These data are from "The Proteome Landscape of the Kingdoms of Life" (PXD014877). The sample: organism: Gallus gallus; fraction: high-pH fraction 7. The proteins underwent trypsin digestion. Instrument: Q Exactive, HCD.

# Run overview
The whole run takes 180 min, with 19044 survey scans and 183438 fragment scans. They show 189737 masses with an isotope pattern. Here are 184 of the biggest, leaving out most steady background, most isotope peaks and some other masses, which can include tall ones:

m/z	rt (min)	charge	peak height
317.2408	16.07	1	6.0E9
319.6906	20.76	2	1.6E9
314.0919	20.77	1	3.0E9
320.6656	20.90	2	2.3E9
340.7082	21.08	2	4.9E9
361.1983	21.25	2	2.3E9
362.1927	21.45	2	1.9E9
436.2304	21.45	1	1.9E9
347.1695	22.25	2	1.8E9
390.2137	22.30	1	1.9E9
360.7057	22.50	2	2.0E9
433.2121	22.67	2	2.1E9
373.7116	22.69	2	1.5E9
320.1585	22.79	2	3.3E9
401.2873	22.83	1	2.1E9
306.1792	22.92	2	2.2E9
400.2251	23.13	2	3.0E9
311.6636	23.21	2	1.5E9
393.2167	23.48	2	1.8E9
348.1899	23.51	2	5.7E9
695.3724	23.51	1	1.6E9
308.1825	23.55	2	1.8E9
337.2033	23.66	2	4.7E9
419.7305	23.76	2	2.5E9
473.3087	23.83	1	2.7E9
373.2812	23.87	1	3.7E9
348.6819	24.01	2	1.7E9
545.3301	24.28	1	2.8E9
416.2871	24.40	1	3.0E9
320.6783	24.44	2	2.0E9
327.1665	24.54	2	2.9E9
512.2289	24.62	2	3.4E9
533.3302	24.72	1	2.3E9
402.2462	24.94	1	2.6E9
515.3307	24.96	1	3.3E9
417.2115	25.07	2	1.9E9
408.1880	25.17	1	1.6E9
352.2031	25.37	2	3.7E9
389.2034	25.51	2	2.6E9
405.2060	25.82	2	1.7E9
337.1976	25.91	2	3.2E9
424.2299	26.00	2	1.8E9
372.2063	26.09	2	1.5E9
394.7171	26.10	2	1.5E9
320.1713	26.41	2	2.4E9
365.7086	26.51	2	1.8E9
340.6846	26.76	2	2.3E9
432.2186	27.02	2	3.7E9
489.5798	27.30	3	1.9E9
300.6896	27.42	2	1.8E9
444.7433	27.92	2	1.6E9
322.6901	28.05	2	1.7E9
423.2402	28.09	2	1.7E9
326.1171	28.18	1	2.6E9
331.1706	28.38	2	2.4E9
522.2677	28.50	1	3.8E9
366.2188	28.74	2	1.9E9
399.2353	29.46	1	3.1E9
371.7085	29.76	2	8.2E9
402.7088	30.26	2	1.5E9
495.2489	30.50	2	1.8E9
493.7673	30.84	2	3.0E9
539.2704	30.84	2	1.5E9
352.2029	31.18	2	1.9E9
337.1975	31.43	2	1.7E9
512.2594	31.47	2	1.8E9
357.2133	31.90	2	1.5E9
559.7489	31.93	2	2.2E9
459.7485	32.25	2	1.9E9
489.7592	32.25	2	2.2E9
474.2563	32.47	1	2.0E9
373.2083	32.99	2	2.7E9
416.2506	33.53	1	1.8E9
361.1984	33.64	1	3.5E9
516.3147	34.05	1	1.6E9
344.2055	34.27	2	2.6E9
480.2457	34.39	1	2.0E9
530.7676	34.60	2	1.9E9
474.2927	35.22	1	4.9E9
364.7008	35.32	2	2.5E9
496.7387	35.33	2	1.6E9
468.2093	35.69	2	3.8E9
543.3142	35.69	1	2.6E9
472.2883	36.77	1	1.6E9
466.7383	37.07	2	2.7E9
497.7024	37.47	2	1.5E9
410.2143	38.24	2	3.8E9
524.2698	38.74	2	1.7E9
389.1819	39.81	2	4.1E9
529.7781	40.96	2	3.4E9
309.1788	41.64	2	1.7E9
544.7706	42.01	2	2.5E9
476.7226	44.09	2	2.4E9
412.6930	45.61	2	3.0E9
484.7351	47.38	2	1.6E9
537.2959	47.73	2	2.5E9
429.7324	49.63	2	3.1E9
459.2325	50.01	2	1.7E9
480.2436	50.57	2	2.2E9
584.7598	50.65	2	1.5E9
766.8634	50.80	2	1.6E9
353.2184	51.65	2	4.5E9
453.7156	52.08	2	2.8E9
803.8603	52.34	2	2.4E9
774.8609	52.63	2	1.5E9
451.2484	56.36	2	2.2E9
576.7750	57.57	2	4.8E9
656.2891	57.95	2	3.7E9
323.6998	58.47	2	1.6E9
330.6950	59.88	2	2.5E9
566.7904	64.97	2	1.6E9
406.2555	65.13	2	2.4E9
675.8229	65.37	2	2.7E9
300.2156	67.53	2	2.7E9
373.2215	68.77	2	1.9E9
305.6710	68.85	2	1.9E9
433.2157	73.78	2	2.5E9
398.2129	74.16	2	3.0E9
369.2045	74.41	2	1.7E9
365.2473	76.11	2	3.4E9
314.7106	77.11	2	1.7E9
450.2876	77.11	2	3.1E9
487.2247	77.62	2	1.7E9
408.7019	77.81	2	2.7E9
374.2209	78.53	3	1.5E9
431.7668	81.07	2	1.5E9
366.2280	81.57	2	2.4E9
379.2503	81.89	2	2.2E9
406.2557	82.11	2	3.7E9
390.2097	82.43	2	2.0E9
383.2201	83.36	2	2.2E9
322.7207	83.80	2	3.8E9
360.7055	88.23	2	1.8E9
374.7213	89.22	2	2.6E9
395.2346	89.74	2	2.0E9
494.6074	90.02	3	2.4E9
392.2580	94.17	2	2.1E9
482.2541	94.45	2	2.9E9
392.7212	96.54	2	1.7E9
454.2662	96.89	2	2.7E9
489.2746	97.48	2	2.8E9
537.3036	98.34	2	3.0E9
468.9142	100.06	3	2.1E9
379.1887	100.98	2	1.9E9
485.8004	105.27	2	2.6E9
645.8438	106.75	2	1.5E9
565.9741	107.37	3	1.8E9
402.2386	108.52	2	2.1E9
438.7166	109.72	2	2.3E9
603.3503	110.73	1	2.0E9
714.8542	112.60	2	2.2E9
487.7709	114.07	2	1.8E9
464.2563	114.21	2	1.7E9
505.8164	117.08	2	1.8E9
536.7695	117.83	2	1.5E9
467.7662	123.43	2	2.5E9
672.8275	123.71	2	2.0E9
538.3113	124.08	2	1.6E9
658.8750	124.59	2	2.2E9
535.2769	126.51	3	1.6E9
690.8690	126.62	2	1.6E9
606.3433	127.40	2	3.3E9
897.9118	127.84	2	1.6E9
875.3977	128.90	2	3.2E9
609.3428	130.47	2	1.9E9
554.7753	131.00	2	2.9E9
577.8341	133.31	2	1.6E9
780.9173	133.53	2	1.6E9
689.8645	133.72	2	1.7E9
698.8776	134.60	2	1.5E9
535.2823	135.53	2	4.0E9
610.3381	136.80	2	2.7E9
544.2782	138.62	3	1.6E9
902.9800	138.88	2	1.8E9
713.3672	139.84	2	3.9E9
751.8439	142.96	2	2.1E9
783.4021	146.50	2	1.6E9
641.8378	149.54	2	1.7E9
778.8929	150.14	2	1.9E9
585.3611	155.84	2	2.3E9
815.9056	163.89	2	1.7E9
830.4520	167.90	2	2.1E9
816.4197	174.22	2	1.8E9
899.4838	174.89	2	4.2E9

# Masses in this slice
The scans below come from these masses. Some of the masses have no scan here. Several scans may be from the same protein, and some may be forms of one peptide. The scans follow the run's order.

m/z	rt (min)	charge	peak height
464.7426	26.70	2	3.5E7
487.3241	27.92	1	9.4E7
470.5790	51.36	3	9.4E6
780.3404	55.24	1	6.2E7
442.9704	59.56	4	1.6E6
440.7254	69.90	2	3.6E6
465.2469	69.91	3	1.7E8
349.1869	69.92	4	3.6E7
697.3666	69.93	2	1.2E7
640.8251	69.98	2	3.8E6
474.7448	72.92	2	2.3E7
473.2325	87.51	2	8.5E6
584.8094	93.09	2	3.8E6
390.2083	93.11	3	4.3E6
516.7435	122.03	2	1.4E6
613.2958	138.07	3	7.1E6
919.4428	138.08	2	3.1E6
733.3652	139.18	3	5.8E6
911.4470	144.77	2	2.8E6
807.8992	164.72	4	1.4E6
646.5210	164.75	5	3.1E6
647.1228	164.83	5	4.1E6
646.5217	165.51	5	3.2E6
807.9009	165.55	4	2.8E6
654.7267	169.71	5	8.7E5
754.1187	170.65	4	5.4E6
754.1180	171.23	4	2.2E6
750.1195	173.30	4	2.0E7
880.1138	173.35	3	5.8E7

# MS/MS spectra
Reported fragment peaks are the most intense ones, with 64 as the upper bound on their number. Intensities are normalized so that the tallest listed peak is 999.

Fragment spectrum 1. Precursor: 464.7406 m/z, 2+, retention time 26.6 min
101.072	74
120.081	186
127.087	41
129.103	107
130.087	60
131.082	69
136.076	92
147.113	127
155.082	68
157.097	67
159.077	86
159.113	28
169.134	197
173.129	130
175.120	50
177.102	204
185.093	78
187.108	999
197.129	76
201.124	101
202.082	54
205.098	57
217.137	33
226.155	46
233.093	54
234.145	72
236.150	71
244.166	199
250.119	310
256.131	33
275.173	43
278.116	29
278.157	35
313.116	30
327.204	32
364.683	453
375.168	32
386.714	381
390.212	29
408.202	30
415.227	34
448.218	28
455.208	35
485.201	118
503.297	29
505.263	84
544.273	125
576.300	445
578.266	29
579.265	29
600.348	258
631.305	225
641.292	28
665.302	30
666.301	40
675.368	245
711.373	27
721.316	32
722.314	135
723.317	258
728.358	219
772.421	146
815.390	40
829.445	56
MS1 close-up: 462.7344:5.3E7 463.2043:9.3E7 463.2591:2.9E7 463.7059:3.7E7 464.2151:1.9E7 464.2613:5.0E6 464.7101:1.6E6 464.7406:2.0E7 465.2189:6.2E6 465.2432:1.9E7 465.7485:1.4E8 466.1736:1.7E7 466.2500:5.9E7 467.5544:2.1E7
Identified fragments: 147.113 is y(1), 244.166 is y(2), 544.273 is y(6), 631.305 is y(7), 728.358 is y(8), 364.683 is y(8)^2, 815.390 is y(9), 408.202 is y(9)^2, 201.124 is b(2), 129.103 is y(1)-H2O, 130.087 is y(1)-NH3, 226.155 is y(2)-H2O, 173.129 is a(2), 202.082 is int SGG, 485.201 is int PSGGGE
Plausible peptides:
1. LSPSGGGEPK, 99%
Protein: Superoxide dismutase (MNSOD, Q9DDJ1)

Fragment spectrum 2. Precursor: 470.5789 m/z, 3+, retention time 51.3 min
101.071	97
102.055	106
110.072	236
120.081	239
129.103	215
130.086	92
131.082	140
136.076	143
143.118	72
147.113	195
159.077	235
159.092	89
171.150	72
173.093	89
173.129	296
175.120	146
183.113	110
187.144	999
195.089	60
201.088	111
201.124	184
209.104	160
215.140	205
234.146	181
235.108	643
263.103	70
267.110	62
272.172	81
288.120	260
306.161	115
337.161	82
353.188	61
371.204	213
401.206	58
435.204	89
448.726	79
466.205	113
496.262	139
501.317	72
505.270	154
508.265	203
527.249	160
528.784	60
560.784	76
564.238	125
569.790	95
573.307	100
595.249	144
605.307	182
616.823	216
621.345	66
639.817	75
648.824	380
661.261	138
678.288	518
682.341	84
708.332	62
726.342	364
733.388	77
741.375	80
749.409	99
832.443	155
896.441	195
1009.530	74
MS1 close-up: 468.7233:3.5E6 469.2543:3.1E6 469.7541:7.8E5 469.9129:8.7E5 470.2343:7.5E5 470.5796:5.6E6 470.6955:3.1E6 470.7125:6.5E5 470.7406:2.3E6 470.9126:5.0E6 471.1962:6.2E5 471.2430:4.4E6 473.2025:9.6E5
Identified fragments: 147.113 is y(1), 234.146 is y(2), 371.204 is y(3), 508.265 is y(4), 621.345 is y(5), 749.409 is y(6), 896.441 is y(7), 448.726 is y(7)^2, 1009.530 is y(8), 505.270 is y(8)^2, 569.790 is y(9)^2, 605.307 is y(10)^2, 648.824 is y(11)^2, 201.124 is b(2), 401.206 is b(4), 129.103 is y(1)-H2O, 130.086 is y(1)-NH3, 832.443 is y(7)-CH4SO, 496.262 is y(8)-H2O^2, 560.784 is y(9)-H2O^2, 573.307 is y(10)-CH4SO^2, 616.823 is y(11)-CH4SO^2, 639.817 is y(11)-H2O^2, 183.113 is b(2)-H2O, 173.129 is a(2), 288.120 is int SAE, 101.071 is immonium Q, 102.055 is immonium E, 110.072 is immonium H
Plausible peptides:
1. ISAEIM[+15.9949]QLHHSK, 99%
Protein: Superoxide dismutase (MNSOD, Q9DDJ1)

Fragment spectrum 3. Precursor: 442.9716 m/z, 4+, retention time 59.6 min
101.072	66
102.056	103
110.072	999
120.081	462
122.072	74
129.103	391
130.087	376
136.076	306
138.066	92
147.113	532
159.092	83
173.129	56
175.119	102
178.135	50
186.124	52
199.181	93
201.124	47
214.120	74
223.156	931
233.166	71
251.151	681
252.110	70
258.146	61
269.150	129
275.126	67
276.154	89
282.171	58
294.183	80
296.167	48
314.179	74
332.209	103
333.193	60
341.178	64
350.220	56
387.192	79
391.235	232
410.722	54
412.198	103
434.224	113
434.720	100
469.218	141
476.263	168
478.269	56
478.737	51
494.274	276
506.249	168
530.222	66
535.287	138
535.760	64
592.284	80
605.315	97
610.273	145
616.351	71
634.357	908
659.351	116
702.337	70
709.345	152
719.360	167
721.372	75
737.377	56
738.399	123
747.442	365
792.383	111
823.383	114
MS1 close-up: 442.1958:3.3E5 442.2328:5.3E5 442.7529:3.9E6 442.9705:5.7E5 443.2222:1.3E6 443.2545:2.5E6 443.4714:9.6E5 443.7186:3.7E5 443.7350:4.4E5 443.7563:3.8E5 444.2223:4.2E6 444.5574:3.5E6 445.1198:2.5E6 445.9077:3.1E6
Identified fragments: 147.113 is y(1), 276.154 is y(2), 506.249 is y(4), 605.315 is y(5), 719.360 is y(6), 275.126 is b(2), 138.066 is b(2)^2, 610.273 is b(5), 709.345 is b(6), 823.383 is b(7), 412.198 is b(7)^2, 469.218 is b(8)^2, 129.103 is y(1)-H2O, 130.087 is y(1)-NH3, 258.146 is y(2)-H2O, 387.192 is y(3)-H2O, 702.337 is y(6)-NH3, 102.056 is immonium E, 110.072 is immonium H, 136.076 is immonium Y
Plausible peptides:
1. HHATYVNNLNVTEEK, 99%
Protein: Superoxide dismutase (MNSOD, Q9DDJ1)

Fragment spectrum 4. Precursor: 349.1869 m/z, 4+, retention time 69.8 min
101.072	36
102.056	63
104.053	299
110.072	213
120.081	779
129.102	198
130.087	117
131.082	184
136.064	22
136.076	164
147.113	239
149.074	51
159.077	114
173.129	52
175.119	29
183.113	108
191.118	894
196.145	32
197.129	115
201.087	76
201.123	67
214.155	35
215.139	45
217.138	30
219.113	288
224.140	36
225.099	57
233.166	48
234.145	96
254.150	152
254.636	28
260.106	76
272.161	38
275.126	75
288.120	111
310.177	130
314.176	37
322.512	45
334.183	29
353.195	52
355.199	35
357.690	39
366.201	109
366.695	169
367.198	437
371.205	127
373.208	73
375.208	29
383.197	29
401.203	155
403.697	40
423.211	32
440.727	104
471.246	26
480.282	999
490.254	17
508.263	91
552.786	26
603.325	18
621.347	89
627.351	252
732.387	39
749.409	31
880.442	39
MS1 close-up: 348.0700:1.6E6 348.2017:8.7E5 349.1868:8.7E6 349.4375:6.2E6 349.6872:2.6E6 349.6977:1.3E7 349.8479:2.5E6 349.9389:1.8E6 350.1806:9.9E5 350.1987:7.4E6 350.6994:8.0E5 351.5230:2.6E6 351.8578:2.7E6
Relative to scan 2, this peptide measures about 16.00 Da lighter. The peaks in common include scan 2's b(2), b(4), y(1), y(2), y(3), y(4), y(5) and y(6). Moved by the same mass, divided by the ion's charge: scan 2's y(7) to 880.442, y(7)^2 to 440.727.
Identified fragments: 147.113 is y(1), 234.145 is y(2), 371.205 is y(3), 508.263 is y(4), 254.636 is y(4)^2, 621.347 is y(5), 749.409 is y(6), 375.208 is y(6)^2, 880.442 is y(7), 440.727 is y(7)^2, 201.123 is b(2), 272.161 is b(3), 401.203 is b(4), 129.102 is y(1)-H2O, 130.087 is y(1)-NH3, 353.195 is y(3)-H2O, 490.254 is y(4)-H2O, 732.387 is y(6)-NH3, 366.201 is y(6)-H2O^2, 366.695 is y(6)-NH3^2, 552.786 is y(9)-H2O^2, 183.113 is b(2)-H2O, 254.150 is b(3)-H2O, 383.197 is b(4)-H2O, 173.129 is a(2), 373.208 is a(4), 288.120 is int SAE, 101.072 is immonium Q, 102.056 is immonium E, 104.053 is immonium M, 110.072 is immonium H
Plausible peptides:
1. ISAEIMQLHHSK, 99%
Protein: Superoxide dismutase (MNSOD, Q9DDJ1)

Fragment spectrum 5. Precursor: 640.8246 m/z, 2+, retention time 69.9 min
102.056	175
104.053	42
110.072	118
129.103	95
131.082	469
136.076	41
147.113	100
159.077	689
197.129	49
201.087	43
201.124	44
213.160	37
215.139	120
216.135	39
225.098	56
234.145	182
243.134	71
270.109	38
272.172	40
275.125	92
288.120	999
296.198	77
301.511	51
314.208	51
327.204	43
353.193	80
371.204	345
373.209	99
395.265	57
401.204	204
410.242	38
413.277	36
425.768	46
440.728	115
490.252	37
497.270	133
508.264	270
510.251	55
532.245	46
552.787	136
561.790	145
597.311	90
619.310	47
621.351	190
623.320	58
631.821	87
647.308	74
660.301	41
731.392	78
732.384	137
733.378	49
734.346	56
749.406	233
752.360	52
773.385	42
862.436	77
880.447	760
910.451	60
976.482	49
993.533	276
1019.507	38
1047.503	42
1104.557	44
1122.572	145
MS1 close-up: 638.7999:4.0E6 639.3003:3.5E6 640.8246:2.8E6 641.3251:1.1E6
Relative to scan 4, the neutral mass is about 113.08 Da lighter. The peaks in common include that scan's y(1), y(2), y(3), y(4), y(5), y(6), y(7) and y(7)^2. Shifted by that mass: that scan's b(3) to 159.077 (b(2) here), b(4) to 288.120 (b(3) here).
Identified fragments: 147.113 is y(1), 234.145 is y(2), 371.204 is y(3), 508.264 is y(4), 621.351 is y(5), 749.406 is y(6), 880.447 is y(7), 440.728 is y(7)^2, 993.533 is y(8), 497.270 is y(8)^2, 1122.572 is y(9), 561.790 is y(9)^2, 597.311 is y(10)^2, 159.077 is b(2), 288.120 is b(3), 401.204 is b(4), 532.245 is b(5), 660.301 is b(6), 773.385 is b(7), 910.451 is b(8), 1047.503 is b(9), 129.103 is y(1)-H2O, 216.135 is y(2)-H2O, 353.193 is y(3)-H2O, 490.252 is y(4)-H2O, 731.392 is y(6)-H2O, 732.384 is y(6)-NH3, 862.436 is y(7)-H2O, 1104.557 is y(9)-H2O, 552.787 is y(9)-H2O^2, 270.109 is b(3)-H2O, 131.082 is a(2), 373.209 is a(4), 1019.507 is a(9), 631.821 is precursor-H2O^2, 201.087 is int AE, 215.139 is int EI-CO, 225.098 is int HS, 243.134 is int EI, 275.125 is int HH, 510.251 is int MQLH, 102.056 is immonium E, 104.053 is immonium M, 110.072 is immonium H
Plausible peptides:
1. SAEIMQLHHSK, 99%
Protein: Superoxide dismutase (MNSOD, Q9DDJ1)

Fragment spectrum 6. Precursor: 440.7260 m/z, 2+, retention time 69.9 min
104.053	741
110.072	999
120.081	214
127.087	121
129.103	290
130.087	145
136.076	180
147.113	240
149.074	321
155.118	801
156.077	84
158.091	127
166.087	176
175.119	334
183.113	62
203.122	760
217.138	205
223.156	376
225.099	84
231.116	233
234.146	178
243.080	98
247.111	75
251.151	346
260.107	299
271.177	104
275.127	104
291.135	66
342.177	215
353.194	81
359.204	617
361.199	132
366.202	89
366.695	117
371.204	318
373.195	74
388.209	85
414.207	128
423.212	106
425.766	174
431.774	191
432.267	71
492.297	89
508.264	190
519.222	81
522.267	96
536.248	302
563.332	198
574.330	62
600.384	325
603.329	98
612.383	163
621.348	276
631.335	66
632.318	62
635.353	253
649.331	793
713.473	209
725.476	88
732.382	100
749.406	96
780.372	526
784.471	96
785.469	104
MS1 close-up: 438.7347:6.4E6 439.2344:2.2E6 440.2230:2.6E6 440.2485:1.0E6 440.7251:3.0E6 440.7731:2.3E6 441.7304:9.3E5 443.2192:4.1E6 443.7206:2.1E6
Relative to scan 5, the neutral mass is about 400.20 Da lighter. Shared peaks include that scan's y(1), y(2), y(3), y(4), y(5) and y(6). Moved by the same mass: scan 5's b(6) to 260.107 (b(2) here), b(7) to 373.195 (b(3) here).
Identified fragments: 147.113 is y(1), 234.146 is y(2), 371.204 is y(3), 508.264 is y(4), 621.348 is y(5), 749.406 is y(6), 260.107 is b(2), 373.195 is b(3), 129.103 is y(1)-H2O, 130.087 is y(1)-NH3, 353.194 is y(3)-H2O, 732.382 is y(6)-NH3, 366.202 is y(6)-H2O^2, 366.695 is y(6)-NH3^2, 243.080 is b(2)-NH3, 388.209 is int LHH, 104.053 is immonium M, 110.072 is immonium H
Plausible peptides:
1. MQLHHSK, 99%
Protein: Superoxide dismutase (MNSOD, Q9DDJ1)

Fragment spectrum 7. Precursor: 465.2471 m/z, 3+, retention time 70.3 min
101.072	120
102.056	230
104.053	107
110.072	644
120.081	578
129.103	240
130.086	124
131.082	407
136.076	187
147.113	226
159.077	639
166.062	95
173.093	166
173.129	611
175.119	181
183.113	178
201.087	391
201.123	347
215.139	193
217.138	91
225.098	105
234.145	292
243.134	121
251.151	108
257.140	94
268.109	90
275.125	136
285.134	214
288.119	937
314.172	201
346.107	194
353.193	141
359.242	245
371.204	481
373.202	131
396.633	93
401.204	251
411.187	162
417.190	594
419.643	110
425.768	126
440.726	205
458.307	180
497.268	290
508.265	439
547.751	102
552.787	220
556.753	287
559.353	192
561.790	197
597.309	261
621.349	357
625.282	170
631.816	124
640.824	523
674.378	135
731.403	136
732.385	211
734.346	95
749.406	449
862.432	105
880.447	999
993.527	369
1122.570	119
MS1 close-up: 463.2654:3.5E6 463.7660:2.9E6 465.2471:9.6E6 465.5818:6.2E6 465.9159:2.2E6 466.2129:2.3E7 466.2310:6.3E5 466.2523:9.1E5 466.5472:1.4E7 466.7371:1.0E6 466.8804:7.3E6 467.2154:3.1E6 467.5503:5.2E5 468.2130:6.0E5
The same neutral mass as scan 4, at another charge and at about the same time. Shared peaks include scan 4's y(1), y(2), y(3), y(4), y(5), y(6), y(7) and y(7)^2.
Identified fragments: 147.113 is y(1), 234.145 is y(2), 371.204 is y(3), 508.265 is y(4), 621.349 is y(5), 749.406 is y(6), 880.447 is y(7), 440.726 is y(7)^2, 993.527 is y(8), 497.268 is y(8)^2, 1122.570 is y(9), 561.790 is y(9)^2, 597.309 is y(10)^2, 640.824 is y(11)^2, 201.123 is b(2), 401.204 is b(4), 129.103 is y(1)-H2O, 130.086 is y(1)-NH3, 353.193 is y(3)-H2O, 732.385 is y(6)-NH3, 862.432 is y(7)-H2O, 552.787 is y(9)-H2O^2, 631.816 is y(11)-H2O^2, 183.113 is b(2)-H2O, 173.129 is a(2), 131.082 is int SA-CO, 159.077 is int SA, 173.093 is int AE-CO, 201.087 is int AE, 215.139 is int EI-CO, 225.098 is int HS, 243.134 is int EI, 251.151 is int LH, 275.125 is int HH, 288.119 is int SAE, 314.172 is int AEI, 101.072 is immonium Q, 102.056 is immonium E, 104.053 is immonium M, 110.072 is immonium H
Plausible peptides:
1. ISAEIMQLHHSK, 99%
Protein: Superoxide dismutase (MNSOD, Q9DDJ1)

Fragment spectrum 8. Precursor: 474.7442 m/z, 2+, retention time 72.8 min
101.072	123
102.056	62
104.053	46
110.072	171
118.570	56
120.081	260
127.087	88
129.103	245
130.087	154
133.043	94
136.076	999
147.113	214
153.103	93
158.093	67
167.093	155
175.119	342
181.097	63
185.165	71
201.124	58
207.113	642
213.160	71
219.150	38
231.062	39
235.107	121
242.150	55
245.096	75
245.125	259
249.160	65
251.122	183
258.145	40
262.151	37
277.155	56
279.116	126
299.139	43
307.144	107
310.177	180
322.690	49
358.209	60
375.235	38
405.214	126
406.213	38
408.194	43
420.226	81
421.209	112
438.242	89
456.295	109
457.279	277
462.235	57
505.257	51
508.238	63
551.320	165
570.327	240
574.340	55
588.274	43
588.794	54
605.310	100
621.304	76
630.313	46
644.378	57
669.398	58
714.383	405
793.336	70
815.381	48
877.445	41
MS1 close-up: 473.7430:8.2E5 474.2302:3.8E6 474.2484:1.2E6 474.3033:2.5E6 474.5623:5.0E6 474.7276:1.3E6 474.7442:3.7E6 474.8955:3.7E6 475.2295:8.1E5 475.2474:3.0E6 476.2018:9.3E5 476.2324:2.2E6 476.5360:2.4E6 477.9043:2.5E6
Identified fragments: 147.113 is y(1), 310.177 is y(2), 551.320 is y(4), 714.383 is y(5), 877.445 is y(6), 235.107 is b(2), 129.103 is y(1)-H2O, 130.087 is y(1)-NH3, 420.226 is y(3)-H2O, 421.209 is y(3)-NH3, 621.304 is b(5)-H2O, 207.113 is a(2), 405.214 is int YLQ, 101.072 is immonium Q, 136.076 is immonium Y
Plausible peptides:
1. AYYLQYK, 99%
Protein: Superoxide dismutase (MNSOD, Q9DDJ1) (or a close relative)

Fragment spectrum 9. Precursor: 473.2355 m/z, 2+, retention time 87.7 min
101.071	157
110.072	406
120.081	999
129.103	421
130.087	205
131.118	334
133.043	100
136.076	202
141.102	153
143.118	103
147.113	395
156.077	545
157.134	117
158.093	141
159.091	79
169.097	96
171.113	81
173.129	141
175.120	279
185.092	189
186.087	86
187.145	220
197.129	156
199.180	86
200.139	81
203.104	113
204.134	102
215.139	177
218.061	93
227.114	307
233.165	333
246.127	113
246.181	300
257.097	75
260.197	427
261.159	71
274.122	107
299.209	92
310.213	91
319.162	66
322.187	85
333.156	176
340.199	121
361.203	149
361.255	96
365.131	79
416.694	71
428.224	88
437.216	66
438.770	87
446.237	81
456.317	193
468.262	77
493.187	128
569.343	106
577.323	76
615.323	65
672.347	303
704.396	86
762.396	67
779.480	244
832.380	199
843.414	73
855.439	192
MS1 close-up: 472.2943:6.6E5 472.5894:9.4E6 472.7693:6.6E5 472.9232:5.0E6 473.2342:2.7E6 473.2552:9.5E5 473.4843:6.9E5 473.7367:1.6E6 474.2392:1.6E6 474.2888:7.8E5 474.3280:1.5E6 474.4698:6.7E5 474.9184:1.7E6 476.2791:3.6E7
Identified fragments: 156.077 is y(1), 227.114 is y(2), 340.199 is y(3), 468.262 is y(4), 615.323 is y(5), 672.347 is y(6), 832.380 is y(7), 416.694 is y(7)^2, 274.122 is b(2), 322.187 is y(3)-H2O, 246.127 is a(2), 333.156 is int GFQ, 365.131 is int C[+57.0215]GF, 446.237 is int GFQI, 493.187 is int C[+57.0215]GFQ, 101.071 is immonium Q, 110.072 is immonium H, 120.081 is immonium F, 133.043 is immonium C(cam)
Plausible peptides:
1. IC[+57.0215]GFQIAH, 99%
Protein: Stromal interaction molecule 2 (STIM2, A0A8V0YEH4)

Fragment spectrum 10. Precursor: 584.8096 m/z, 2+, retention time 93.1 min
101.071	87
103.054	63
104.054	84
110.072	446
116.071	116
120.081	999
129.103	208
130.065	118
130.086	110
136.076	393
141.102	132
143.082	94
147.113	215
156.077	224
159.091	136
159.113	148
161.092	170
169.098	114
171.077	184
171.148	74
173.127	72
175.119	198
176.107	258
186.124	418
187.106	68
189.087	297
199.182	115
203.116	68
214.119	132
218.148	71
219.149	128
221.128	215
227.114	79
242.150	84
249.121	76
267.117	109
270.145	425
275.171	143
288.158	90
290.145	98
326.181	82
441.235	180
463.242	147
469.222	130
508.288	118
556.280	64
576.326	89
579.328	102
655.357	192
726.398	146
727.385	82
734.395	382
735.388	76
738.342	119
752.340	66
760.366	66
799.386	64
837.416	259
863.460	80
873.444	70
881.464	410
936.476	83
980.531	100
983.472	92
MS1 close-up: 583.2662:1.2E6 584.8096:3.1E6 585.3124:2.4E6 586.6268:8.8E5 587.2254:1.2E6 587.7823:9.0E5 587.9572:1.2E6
Identified fragments: 156.077 is y(1), 227.114 is y(2), 326.181 is y(3), 463.242 is y(4), 576.326 is y(5), 734.395 is y(7), 881.464 is y(8), 441.235 is y(8)^2, 980.531 is y(9), 189.087 is b(2), 288.158 is b(3), 863.460 is y(8)-H2O, 171.077 is b(2)-H2O, 270.145 is b(3)-H2O, 161.092 is a(2), 110.072 is immonium H, 120.081 is immonium F
Plausible peptides:
1. STVFGTLHVAH, 99%
Protein: Stromal interaction molecule 2 (STIM2, A0A8V0YEH4)

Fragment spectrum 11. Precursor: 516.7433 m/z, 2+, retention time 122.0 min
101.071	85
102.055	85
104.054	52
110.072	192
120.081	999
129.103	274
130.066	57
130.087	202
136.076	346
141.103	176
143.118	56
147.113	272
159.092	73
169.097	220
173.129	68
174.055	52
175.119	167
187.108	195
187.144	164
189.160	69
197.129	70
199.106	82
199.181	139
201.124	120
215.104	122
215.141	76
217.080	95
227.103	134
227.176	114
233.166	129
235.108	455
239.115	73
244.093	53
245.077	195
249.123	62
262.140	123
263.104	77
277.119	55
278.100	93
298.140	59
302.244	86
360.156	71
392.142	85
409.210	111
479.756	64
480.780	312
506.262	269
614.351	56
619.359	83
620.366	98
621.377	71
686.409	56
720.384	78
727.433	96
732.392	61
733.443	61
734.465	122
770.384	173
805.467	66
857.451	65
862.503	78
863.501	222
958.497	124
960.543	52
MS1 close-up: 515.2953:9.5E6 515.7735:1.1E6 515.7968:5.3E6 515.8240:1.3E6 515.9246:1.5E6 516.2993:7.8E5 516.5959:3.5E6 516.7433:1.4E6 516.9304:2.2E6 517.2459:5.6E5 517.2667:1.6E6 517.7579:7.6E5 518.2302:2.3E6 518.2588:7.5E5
Identified fragments: 147.113 is y(1), 770.384 is y(7), 263.104 is b(2), 129.103 is y(1)-H2O, 130.087 is y(1)-NH3, 235.108 is a(2), 120.081 is immonium F
Plausible peptides:
1. DFGSFANFK, 80%
Protein: Superoxide dismutase (MNSOD, Q9DDJ1), if the peptide is right
Likely interfering peptide: VDEFVTHTLPFDK/3 at m/z 516.60, with 215.104 is b(2), 262.140 is y(2), 409.210 is y(3), 506.262 is y(4), 857.451 is y(7), 958.497 is y(8)

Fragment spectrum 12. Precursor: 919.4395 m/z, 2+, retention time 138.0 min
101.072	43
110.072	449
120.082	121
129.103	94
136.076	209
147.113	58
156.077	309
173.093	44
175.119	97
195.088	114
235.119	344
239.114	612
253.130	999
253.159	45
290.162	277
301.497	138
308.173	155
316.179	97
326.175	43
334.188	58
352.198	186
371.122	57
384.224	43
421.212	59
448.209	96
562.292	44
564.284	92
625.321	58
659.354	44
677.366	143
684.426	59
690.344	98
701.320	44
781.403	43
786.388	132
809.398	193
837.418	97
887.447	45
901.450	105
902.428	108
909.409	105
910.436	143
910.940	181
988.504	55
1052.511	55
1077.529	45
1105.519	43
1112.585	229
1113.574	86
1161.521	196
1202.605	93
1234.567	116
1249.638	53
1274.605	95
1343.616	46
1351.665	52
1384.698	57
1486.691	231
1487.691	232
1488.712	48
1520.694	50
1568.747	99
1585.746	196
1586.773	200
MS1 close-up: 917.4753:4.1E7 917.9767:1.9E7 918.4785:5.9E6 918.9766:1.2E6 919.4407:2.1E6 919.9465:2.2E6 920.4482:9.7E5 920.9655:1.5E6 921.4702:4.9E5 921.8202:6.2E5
Identified fragments: 156.077 is y(1), 253.130 is y(2), 786.388 is y(7), 1161.521 is y(10), 1274.605 is y(11), 1486.691 is y(13), 239.114 is b(2), 352.198 is b(3), 564.284 is b(5), 677.366 is b(6), 1052.511 is b(9), 1343.616 is b(12), 1585.746 is b(14), 235.119 is y(2)-H2O, 334.188 is b(3)-H2O, 659.354 is b(6)-H2O, 910.436 is precursor-H2O^2, 910.940 is precursor-NH3^2, 110.072 is immonium H, 136.076 is immonium Y, 1487.691 is y(13) isotope
Plausible peptides:
1. HTLPDLPYDYGALEPH, 99%
Protein: Superoxide dismutase (MNSOD, Q9DDJ1)

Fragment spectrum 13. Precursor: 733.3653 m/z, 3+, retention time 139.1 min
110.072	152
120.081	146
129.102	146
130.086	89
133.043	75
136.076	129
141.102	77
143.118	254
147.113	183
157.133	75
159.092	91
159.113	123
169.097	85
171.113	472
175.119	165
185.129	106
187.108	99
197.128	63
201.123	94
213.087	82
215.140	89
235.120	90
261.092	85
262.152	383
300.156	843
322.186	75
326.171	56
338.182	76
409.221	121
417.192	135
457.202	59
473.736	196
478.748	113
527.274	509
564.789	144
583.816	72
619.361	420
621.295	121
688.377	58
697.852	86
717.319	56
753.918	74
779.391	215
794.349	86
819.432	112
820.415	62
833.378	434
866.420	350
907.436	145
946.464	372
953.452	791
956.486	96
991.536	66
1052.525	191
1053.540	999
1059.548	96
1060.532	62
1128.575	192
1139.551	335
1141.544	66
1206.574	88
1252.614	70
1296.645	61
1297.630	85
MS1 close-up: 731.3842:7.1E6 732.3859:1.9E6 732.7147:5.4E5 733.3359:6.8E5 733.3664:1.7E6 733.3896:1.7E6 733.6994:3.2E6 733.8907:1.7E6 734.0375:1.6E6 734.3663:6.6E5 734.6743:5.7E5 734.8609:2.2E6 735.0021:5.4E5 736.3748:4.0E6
Identified fragments: 175.119 is y(1), 338.182 is y(2), 619.361 is y(5), 779.391 is y(6), 866.420 is y(7), 953.452 is y(8), 1052.525 is y(9), 1139.551 is y(10), 185.129 is b(2), 322.186 is b(3), 409.221 is b(4), 621.295 is b(6), 833.378 is b(8), 417.192 is b(8)^2, 946.464 is b(9), 473.736 is b(9)^2, 1059.548 is b(10), 1128.575 is b(11)-H2O, 564.789 is b(11)-H2O^2, 157.133 is a(2), 141.102 is int PA-CO, 159.113 is int SV-CO, 169.097 is int PA, 187.108 is int SV, 201.123 is int LS, 213.087 is int PD, 326.171 is int PDI, 110.072 is immonium H, 133.043 is immonium C(cam), 136.076 is immonium Y
Plausible peptides:
1. ALHSPDPDILSVSSC[+57.0215]PALYR, 99%
Protein: Stromal interaction molecule 2 (STIM2, A0A8V0YEH4)

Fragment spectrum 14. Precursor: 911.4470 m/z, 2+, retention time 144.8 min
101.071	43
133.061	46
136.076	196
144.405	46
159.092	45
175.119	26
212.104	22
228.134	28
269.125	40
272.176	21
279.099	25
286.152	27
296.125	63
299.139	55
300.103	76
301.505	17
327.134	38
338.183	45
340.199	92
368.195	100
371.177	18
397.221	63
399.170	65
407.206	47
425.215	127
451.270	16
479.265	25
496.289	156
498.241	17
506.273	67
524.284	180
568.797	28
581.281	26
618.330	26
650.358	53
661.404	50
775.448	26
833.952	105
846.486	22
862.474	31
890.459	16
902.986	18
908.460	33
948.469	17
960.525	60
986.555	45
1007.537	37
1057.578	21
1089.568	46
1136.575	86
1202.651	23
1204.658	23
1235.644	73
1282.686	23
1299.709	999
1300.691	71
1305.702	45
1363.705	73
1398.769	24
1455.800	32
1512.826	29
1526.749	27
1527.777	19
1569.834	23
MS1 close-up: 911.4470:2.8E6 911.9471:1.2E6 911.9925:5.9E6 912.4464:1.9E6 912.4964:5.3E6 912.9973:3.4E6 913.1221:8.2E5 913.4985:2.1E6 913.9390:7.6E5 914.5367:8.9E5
Identified fragments: 133.061 is y(1), 296.125 is y(2), 908.460 is b(7), 1007.537 is b(8), 1136.575 is b(9), 568.797 is b(9)^2, 1235.644 is b(10), 618.330 is b(10)^2, 1363.705 is b(11), 1526.749 is b(12), 279.099 is y(2)-NH3, 524.284 is b(4)-NH3, 890.459 is b(7)-H2O, 272.176 is a(2), 101.071 is immonium Q, 136.076 is immonium Y, 159.092 is immonium W
Plausible peptides:
1. WLQLTHEVEVQYYN, 99%
Protein: Stromal interaction molecule 2 (STIM2, A0A8V0YEH4) (or a close relative)

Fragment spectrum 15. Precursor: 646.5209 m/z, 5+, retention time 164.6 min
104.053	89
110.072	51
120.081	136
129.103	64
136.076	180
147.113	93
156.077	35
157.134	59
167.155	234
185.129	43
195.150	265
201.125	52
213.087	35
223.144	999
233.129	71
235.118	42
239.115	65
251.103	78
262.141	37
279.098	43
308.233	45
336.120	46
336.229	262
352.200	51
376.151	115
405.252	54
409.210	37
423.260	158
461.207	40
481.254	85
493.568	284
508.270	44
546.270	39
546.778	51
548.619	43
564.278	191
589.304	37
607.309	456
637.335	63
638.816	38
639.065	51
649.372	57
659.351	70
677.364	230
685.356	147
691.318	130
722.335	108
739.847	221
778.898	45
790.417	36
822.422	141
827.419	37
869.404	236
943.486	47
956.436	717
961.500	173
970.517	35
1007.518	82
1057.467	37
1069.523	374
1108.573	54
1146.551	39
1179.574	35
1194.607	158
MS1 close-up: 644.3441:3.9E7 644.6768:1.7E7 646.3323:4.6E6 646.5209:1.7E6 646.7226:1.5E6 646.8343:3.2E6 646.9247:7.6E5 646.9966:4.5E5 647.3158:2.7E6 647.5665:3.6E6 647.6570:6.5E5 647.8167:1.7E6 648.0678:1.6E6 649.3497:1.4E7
Against scan 12, the neutral mass is about 1390.70 Da heavier. Recurring here: scan 12's b(2), b(3), b(5) and b(6).
Identified fragments: 147.113 is y(1), 508.270 is y(4), 822.422 is y(14)^2, 548.619 is y(14)^3, 943.486 is y(16)^2, 1007.518 is y(18)^2, 1146.551 is y(20)^2, 239.115 is b(2), 352.200 is b(3), 564.278 is b(5), 677.364 is b(6), 129.103 is y(1)-H2O, 546.270 is b(5)-H2O, 659.351 is b(6)-H2O, 649.372 is a(6), 104.053 is immonium M, 110.072 is immonium H, 136.076 is immonium Y
Plausible peptides:
1. HTLPDLPYDYGALEPHISAEIM[+15.9949]QLHHSK, 90%
Protein: Superoxide dismutase (MNSOD, Q9DDJ1)

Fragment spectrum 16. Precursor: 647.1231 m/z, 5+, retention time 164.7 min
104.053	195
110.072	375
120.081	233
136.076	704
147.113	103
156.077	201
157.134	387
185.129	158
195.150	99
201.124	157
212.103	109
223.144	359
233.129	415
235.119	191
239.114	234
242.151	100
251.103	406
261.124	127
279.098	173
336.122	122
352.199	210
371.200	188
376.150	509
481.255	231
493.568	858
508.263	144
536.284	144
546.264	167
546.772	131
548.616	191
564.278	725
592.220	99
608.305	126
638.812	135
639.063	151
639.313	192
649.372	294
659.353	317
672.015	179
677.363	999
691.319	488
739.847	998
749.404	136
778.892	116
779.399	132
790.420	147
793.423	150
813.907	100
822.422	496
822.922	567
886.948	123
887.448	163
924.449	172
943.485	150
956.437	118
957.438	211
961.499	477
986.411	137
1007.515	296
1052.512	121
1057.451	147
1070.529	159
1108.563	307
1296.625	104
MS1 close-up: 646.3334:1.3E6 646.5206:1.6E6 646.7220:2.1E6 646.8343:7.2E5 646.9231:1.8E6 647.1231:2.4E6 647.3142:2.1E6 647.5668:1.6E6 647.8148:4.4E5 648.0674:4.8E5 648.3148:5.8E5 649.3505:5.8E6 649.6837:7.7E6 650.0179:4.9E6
Identified fragments: 147.113 is y(1), 371.200 is y(3), 508.263 is y(4), 749.404 is y(6), 822.422 is y(14)^2, 548.616 is y(14)^3, 886.948 is y(15)^2, 943.485 is y(16)^2, 1007.515 is y(18)^2, 672.015 is y(18)^3, 239.114 is b(2), 352.199 is b(3), 564.278 is b(5), 677.363 is b(6), 1052.512 is b(9), 790.420 is y(14)-CH4SO^2, 813.907 is y(14)-NH3^2, 546.264 is b(5)-H2O, 659.353 is b(6)-H2O, 536.284 is a(5), 649.372 is a(6), 242.151 is int GAL, 336.122 is int DYG, 376.150 is int PYD, 104.053 is immonium M, 110.072 is immonium H, 136.076 is immonium Y, 822.922 is y(14)^2 isotope, 887.448 is y(15)^2 isotope
Plausible peptides:
1. HTLPDLPYDYGALEPHISAEIM[+15.9949]QLHHSK isolated at M+3, 99%
Protein: Superoxide dismutase (MNSOD, Q9DDJ1)

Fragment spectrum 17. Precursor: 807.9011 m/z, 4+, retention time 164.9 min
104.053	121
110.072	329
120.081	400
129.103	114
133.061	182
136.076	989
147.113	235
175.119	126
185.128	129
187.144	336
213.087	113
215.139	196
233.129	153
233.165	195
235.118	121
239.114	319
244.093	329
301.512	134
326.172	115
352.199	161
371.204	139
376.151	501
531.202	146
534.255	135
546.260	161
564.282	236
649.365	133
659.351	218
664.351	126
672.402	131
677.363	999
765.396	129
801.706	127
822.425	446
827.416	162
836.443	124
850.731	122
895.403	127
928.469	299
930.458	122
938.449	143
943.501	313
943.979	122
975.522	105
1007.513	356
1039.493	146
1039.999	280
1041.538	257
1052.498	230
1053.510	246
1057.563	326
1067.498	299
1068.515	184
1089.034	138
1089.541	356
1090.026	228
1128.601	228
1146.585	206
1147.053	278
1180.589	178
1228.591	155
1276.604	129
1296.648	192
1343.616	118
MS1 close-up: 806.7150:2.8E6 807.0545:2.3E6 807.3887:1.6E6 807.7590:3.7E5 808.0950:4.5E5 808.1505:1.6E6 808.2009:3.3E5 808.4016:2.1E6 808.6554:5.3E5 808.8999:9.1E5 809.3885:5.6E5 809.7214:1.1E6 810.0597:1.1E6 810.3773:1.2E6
The same neutral mass as scan 15, in a different charge state and at about the same time. Recurring here: scan 15's b(2), b(3), b(5), b(6), y(1), y(14)^2, y(16)^2 and y(18)^2.
Identified fragments: 147.113 is y(1), 371.204 is y(3), 1296.648 is y(11), 822.425 is y(14)^2, 943.501 is y(16)^2, 1007.513 is y(18)^2, 1089.034 is y(19)^2, 1276.604 is y(22)^2, 239.114 is b(2), 352.199 is b(3), 564.282 is b(5), 677.363 is b(6), 1052.498 is b(9), 1343.616 is b(12), 129.103 is y(1)-H2O, 546.260 is b(5)-H2O, 659.351 is b(6)-H2O, 649.365 is a(6), 326.172 is int LPD, 376.151 is int PYD, 104.053 is immonium M, 110.072 is immonium H, 136.076 is immonium Y, 1053.510 is b(9) isotope
Plausible peptides:
1. HTLPDLPYDYGALEPHISAEIM[+15.9949]QLHHSK, 90%
Protein: Superoxide dismutase (MNSOD, Q9DDJ1)

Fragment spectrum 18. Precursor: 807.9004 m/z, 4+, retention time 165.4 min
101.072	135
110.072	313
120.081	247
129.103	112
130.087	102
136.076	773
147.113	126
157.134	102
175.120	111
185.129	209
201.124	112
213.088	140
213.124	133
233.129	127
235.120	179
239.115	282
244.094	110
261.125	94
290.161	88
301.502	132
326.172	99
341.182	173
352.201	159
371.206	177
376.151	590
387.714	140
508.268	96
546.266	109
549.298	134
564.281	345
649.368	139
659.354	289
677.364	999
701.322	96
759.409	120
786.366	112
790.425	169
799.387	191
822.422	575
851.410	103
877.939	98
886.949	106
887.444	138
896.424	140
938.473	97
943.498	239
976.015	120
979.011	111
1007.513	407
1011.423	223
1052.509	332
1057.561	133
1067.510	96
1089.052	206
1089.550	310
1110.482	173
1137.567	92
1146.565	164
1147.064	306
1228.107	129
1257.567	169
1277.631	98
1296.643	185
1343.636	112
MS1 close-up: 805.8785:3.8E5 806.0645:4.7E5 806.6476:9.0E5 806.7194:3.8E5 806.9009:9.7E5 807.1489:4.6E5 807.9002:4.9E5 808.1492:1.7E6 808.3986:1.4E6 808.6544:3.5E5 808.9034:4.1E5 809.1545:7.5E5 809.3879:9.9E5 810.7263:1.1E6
The same precursor as scan 17. Recurring here: scan 17's b(12), y(1), y(3), y(11), y(14)^2, y(16)^2, y(18)^2 and y(19)^2.
Identified fragments: 147.113 is y(1), 371.206 is y(3), 508.268 is y(4), 1296.643 is y(11), 822.422 is y(14)^2, 886.949 is y(15)^2, 943.498 is y(16)^2, 979.011 is y(17)^2, 1007.513 is y(18)^2, 1089.052 is y(19)^2, 1146.565 is y(20)^2, 1228.107 is y(21)^2, 851.410 is y(22)^3, 239.115 is b(2), 352.201 is b(3), 564.281 is b(5), 677.364 is b(6), 387.714 is b(7)^2, 1052.509 is b(9), 1343.636 is b(12), 129.103 is y(1)-H2O, 130.087 is y(1)-NH3, 790.425 is y(14)-CH4SO^2, 877.939 is y(15)-H2O^2, 1137.567 is y(20)-H2O^2, 546.266 is b(5)-H2O, 659.354 is b(6)-H2O, 649.368 is a(6), 157.134 is int AL-CO, 185.129 is int AL, 201.124 is int IS, 213.088 is int PD, 233.129 is int PY-CO, 235.120 is int PH, 261.125 is int PY, 326.172 is int LPD, 376.151 is int PYD, 701.322 is int PDLPYD, 101.072 is immonium Q, 110.072 is immonium H, 136.076 is immonium Y, 887.444 is y(15)^2 isotope, 1089.550 is y(19)^2 isotope, 1147.064 is y(20)^2 isotope
Plausible peptides:
1. HTLPDLPYDYGALEPHISAEIM[+15.9949]QLHHSK, 99%
Protein: Superoxide dismutase (MNSOD, Q9DDJ1)

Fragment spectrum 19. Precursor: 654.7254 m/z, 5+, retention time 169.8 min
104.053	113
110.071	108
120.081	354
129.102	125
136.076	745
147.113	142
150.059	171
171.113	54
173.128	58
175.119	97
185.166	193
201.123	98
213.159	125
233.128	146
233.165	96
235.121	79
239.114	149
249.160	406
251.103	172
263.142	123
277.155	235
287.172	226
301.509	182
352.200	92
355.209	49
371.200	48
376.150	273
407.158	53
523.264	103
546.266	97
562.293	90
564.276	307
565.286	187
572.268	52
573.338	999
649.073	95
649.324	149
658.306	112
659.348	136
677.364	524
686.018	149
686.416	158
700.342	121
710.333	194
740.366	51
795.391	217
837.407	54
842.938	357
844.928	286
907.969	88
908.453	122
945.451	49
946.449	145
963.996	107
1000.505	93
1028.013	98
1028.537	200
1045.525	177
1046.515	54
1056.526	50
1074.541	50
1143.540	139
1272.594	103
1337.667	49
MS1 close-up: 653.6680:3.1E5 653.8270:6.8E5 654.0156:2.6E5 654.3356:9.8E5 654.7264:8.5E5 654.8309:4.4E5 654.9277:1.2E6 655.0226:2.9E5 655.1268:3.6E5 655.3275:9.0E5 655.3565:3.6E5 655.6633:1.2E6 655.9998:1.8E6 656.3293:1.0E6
Identified fragments: 147.113 is y(1), 371.200 is y(3), 565.286 is y(4), 1337.667 is y(11), 842.938 is y(14)^2, 562.293 is y(14)^3, 963.996 is y(16)^2, 239.114 is b(2), 352.200 is b(3), 564.276 is b(5), 677.364 is b(6), 1272.594 is b(11), 129.102 is y(1)-H2O, 546.266 is b(5)-H2O, 659.348 is b(6)-H2O, 376.150 is int PYD, 407.158 is int DYGA, 104.053 is immonium M, 110.071 is immonium H, 136.076 is immonium Y
Plausible peptides:
1. HTLPDLPYDYGALEPHISAEIMQLH[+57.0215]HSK, 30%
2. HTLPDLPYDYGALEPHISAEIMQLHH[+57.0215]SK, 5%
The site of the modification is ambiguous.
Protein: Superoxide dismutase (MNSOD, Q9DDJ1), if the peptide is right

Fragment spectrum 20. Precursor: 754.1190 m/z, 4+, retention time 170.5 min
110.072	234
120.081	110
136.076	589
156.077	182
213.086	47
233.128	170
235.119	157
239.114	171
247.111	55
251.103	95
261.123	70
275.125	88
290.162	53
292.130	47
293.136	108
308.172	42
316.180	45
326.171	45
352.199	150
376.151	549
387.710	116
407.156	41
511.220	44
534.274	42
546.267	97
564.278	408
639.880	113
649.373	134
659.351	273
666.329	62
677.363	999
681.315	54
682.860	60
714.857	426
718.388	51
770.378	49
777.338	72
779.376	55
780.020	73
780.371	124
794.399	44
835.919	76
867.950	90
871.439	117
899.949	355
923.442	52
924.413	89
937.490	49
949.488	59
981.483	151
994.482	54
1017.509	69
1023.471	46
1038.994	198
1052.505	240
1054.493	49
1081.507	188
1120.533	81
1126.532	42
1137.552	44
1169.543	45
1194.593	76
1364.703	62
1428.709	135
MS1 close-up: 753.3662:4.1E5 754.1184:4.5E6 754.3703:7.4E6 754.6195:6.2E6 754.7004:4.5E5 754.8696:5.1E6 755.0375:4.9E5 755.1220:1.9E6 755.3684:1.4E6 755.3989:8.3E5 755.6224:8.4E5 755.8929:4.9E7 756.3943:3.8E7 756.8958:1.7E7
Compared with scan 15, this peptide measures about 215.12 Da lighter. Recurring here: scan 15's b(2), b(3), b(5) and b(6). Moved by the same mass, divided by the ion's charge: scan 15's y(14)^2 to 714.857 (y(12)^2 here), y(16)^2 to 835.919 (y(14)^2 here), y(18)^2 to 899.949 (y(16)^2 here), y(20)^2 to 1038.994 (y(18)^2 here).
Identified fragments: 156.077 is y(1), 293.136 is y(2), 136.076 is y(3)^3, 534.274 is y(4), 681.315 is y(5), 794.399 is y(6), 923.442 is y(7), 994.482 is y(8), 1081.507 is y(9), 1194.593 is y(10), 666.329 is y(11)^2, 1428.709 is y(12), 714.857 is y(12)^2, 779.376 is y(13)^2, 835.919 is y(14)^2, 871.439 is y(15)^2, 899.949 is y(16)^2, 981.483 is y(17)^2, 1038.994 is y(18)^2, 1120.533 is y(19)^2, 239.114 is b(2), 352.199 is b(3), 564.278 is b(5), 677.363 is b(6), 387.710 is b(7)^2, 1052.505 is b(9), 275.125 is y(2)-H2O, 1017.509 is y(9)-CH4SO, 1364.703 is y(12)-CH4SO, 682.860 is y(12)-CH4SO^2, 770.378 is y(13)-H2O^2, 867.950 is y(16)-CH4SO^2, 949.488 is y(17)-CH4SO^2, 546.267 is b(5)-H2O, 659.351 is b(6)-H2O, 213.086 is int PD, 233.128 is int PY-CO, 235.119 is int PH, 261.123 is int PY, 292.130 is int YGA, 326.171 is int LPD, 376.151 is int PYD, 407.156 is int DYGA, 110.072 is immonium H
Plausible peptides:
1. HTLPDLPYDYGALEPHISAEIM[+15.9949]QLHH, 99%
Protein: Superoxide dismutase (MNSOD, Q9DDJ1)

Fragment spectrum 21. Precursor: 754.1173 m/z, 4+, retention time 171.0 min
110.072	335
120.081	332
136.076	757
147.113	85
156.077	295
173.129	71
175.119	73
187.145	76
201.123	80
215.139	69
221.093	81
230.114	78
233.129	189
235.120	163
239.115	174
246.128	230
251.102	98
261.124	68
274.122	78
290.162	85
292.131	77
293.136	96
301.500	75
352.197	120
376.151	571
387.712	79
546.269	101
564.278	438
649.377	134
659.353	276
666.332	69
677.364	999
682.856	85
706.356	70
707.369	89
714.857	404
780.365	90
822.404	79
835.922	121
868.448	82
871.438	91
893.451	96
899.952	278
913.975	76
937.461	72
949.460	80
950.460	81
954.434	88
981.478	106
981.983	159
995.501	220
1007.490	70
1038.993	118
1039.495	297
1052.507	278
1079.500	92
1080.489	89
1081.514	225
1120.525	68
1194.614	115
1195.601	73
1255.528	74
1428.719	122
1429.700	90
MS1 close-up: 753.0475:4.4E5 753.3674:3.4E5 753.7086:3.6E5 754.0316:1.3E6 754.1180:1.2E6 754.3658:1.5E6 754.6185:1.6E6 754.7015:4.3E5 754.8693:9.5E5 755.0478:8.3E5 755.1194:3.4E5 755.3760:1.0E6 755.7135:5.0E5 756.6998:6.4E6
Same precursor as scan 20. The peaks in common include that scan's y(12), y(12)^2, y(14)^2, y(15)^2, y(16)^2, y(17)^2, y(18)^2 and y(19)^2.
Identified fragments: 156.077 is y(1), 293.136 is y(2), 136.076 is y(3)^3, 1081.514 is y(9), 666.332 is y(11)^2, 1428.719 is y(12), 714.857 is y(12)^2, 835.922 is y(14)^2, 871.438 is y(15)^2, 899.952 is y(16)^2, 981.478 is y(17)^2, 1038.993 is y(18)^2, 1120.525 is y(19)^2, 239.115 is b(2), 352.197 is b(3), 564.278 is b(5), 677.364 is b(6), 387.712 is b(7)^2, 1052.507 is b(9), 1429.700 is b(25)^2, 682.856 is y(12)-CH4SO^2, 546.269 is b(5)-H2O, 659.353 is b(6)-H2O, 173.129 is int IS-CO, 187.145 is int TL-CO, 201.123 is int IS, 215.139 is int TL, 221.093 is int YG, 233.129 is int PY-CO, 235.120 is int PH, 261.124 is int PY, 292.131 is int YGA, 376.151 is int PYD, 110.072 is immonium H, 981.983 is y(17)^2 isotope
Plausible peptides:
1. HTLPDLPYDYGALEPHISAEIM[+15.9949]QLHH, 99%
Protein: Superoxide dismutase (MNSOD, Q9DDJ1)

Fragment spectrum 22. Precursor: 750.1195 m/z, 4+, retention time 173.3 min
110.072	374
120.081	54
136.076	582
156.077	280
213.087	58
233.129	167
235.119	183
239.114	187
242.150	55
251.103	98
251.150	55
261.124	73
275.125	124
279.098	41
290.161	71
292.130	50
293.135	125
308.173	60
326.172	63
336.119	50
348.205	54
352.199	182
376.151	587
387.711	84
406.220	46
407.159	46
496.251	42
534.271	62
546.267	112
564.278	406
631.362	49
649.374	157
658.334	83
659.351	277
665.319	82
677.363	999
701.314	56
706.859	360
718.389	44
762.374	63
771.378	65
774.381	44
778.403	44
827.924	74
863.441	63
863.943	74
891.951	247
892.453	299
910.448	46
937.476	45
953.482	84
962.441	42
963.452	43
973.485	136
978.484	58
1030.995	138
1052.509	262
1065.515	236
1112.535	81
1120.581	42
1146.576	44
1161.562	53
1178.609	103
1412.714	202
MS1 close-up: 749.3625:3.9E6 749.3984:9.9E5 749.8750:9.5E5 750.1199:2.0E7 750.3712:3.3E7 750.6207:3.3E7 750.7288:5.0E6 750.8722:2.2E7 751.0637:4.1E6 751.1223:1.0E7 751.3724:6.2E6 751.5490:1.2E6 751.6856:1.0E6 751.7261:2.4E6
Against scan 21, this peptide measures about 15.99 Da lighter. The peaks in common include that scan's b(3), b(5), b(6), b(7)^2, b(9), y(1), y(2) and y(3)^3. Shifted by that mass, divided by the ion's charge: that scan's y(9) to 1065.515, y(11)^2 to 658.334, y(12) to 1412.714, y(12)^2 to 706.859, y(14)^2 to 827.924.
Identified fragments: 156.077 is y(1), 293.135 is y(2), 406.220 is y(3), 136.076 is y(3)^3, 665.319 is y(5), 778.403 is y(6), 978.484 is y(8), 1065.515 is y(9), 1178.609 is y(10), 658.334 is y(11)^2, 1412.714 is y(12), 706.859 is y(12)^2, 771.378 is y(13)^2, 827.924 is y(14)^2, 863.441 is y(15)^2, 891.951 is y(16)^2, 973.485 is y(17)^2, 1030.995 is y(18)^2, 1112.535 is y(19)^2, 239.114 is b(2), 352.199 is b(3), 564.278 is b(5), 677.363 is b(6), 387.711 is b(7)^2, 937.476 is b(8), 1052.509 is b(9), 275.125 is y(2)-H2O, 762.374 is y(13)-H2O^2, 546.267 is b(5)-H2O, 659.351 is b(6)-H2O, 213.087 is int PD, 233.129 is int PY-CO, 235.119 is int PH, 242.150 is int QL, 251.103 is int YD-CO, 251.150 is int HI, 261.124 is int PY, 279.098 is int YD, 292.130 is int YGA, 326.172 is int LPD, 336.119 is int DYG, 348.205 is int PHI, 376.151 is int PYD, 407.159 is int DYGA, 701.314 is int PDLPYD, 110.072 is immonium H, 863.943 is y(15)^2 isotope, 892.453 is y(16)^2 isotope
Plausible peptides:
1. HTLPDLPYDYGALEPHISAEIMQLHH, 99%
Protein: Superoxide dismutase (MNSOD, Q9DDJ1)

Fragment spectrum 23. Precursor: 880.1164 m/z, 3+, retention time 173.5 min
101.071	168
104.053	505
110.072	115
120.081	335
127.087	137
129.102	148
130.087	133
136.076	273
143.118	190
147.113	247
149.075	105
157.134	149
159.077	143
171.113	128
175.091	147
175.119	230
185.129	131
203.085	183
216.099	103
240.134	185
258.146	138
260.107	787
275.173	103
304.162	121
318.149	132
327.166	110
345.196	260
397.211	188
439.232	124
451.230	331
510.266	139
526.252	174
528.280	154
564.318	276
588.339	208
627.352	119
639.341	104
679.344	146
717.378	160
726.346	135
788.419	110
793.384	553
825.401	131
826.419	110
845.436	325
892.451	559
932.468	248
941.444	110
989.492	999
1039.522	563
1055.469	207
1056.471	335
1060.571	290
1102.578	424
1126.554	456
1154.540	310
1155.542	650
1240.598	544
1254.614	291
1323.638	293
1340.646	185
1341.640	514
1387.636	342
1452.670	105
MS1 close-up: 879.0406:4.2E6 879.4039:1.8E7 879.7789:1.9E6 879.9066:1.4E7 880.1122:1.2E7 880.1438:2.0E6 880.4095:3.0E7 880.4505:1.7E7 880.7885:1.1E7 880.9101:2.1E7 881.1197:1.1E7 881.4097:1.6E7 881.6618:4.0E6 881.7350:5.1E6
Identified fragments: 147.113 is y(1), 588.339 is y(6), 717.378 is y(7), 788.419 is y(8), 845.436 is y(9), 932.468 is y(10), 989.492 is y(11), 1102.578 is y(12), 258.146 is b(3), 528.280 is b(7), 627.352 is b(8), 129.102 is y(1)-H2O, 130.087 is y(1)-NH3, 240.134 is b(3)-H2O, 439.232 is b(6)-H2O, 510.266 is b(7)-H2O, 216.099 is int SGA, 101.071 is immonium Q, 136.076 is immonium Y
Plausible peptides:
1. GSLAGAAVYVAYDQGLLGSGAEGAEALK, 90%
Protein: MICOS complex subunit MIC13 (C19orf70, A0A8V1AEZ3)

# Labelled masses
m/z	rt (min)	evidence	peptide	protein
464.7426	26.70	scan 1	LSPSGGGEPK	MNSOD
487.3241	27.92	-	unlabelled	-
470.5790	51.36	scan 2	ISAEIM[+15.9949]QLHHSK	MNSOD
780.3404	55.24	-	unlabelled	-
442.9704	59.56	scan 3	HHATYVNNLNVTEEK	MNSOD
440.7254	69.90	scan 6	MQLHHSK	MNSOD
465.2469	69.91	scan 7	ISAEIMQLHHSK	MNSOD
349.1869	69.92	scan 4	ISAEIMQLHHSK	MNSOD
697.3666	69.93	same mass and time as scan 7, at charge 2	ISAEIMQLHHSK	MNSOD
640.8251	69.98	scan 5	SAEIMQLHHSK	MNSOD
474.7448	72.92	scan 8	AYYLQYK	MNSOD (or a close relative)
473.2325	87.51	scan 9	IC[+57.0215]GFQIAH	STIM2
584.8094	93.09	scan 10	STVFGTLHVAH	STIM2
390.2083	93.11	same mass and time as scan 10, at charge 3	STVFGTLHVAH	STIM2
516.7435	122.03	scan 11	DFGSFANFK (uncertain)	MNSOD, if the peptide is right
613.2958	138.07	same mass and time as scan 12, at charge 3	HTLPDLPYDYGALEPH	MNSOD
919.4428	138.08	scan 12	HTLPDLPYDYGALEPH	MNSOD
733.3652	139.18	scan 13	ALHSPDPDILSVSSC[+57.0215]PALYR	STIM2
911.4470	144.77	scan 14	WLQLTHEVEVQYYN	STIM2 (or a close relative)
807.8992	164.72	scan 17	HTLPDLPYDYGALEPHISAEIM[+15.9949]QLHHSK	MNSOD
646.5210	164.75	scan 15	HTLPDLPYDYGALEPHISAEIM[+15.9949]QLHHSK	MNSOD
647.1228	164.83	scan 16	HTLPDLPYDYGALEPHISAEIM[+15.9949]QLHHSK isolated at M+3	MNSOD
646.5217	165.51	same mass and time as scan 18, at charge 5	HTLPDLPYDYGALEPHISAEIM[+15.9949]QLHHSK	MNSOD
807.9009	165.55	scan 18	HTLPDLPYDYGALEPHISAEIM[+15.9949]QLHHSK	MNSOD
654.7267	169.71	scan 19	HTLPDLPYDYGALEPHISAEIMQLH[+57.0215]HSK (only a guess)	MNSOD, if the peptide is right
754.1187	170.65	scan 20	HTLPDLPYDYGALEPHISAEIM[+15.9949]QLHH	MNSOD
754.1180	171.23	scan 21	HTLPDLPYDYGALEPHISAEIM[+15.9949]QLHH	MNSOD
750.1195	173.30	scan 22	HTLPDLPYDYGALEPHISAEIMQLHH	MNSOD
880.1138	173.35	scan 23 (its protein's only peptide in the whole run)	GSLAGAAVYVAYDQGLLGSGAEGAEALK	C19orf70 (rests on one peptide)

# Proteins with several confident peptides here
- Scans 1, 2, 3, 4, 5, 6, 7, 8, 12, 15, 16, 17, 18, 20, 21 and 22: 9 peptides of Superoxide dismutase (MNSOD, Q9DDJ1). These scans cover residues 28-70, 107-116 and 190-196 of its 224 residues. 1 of the peptides could also come from a close relative. Scans 11 and 19 may belong here too.
- Scans 9, 10, 13 and 14: 4 peptides of Stromal interaction molecule 2 (STIM2, A0A8V0YEH4). These scans cover residues 371-384, 409-419, 457-464 and 546-565 of its 740 residues. 1 of the peptides could also come from a close relative.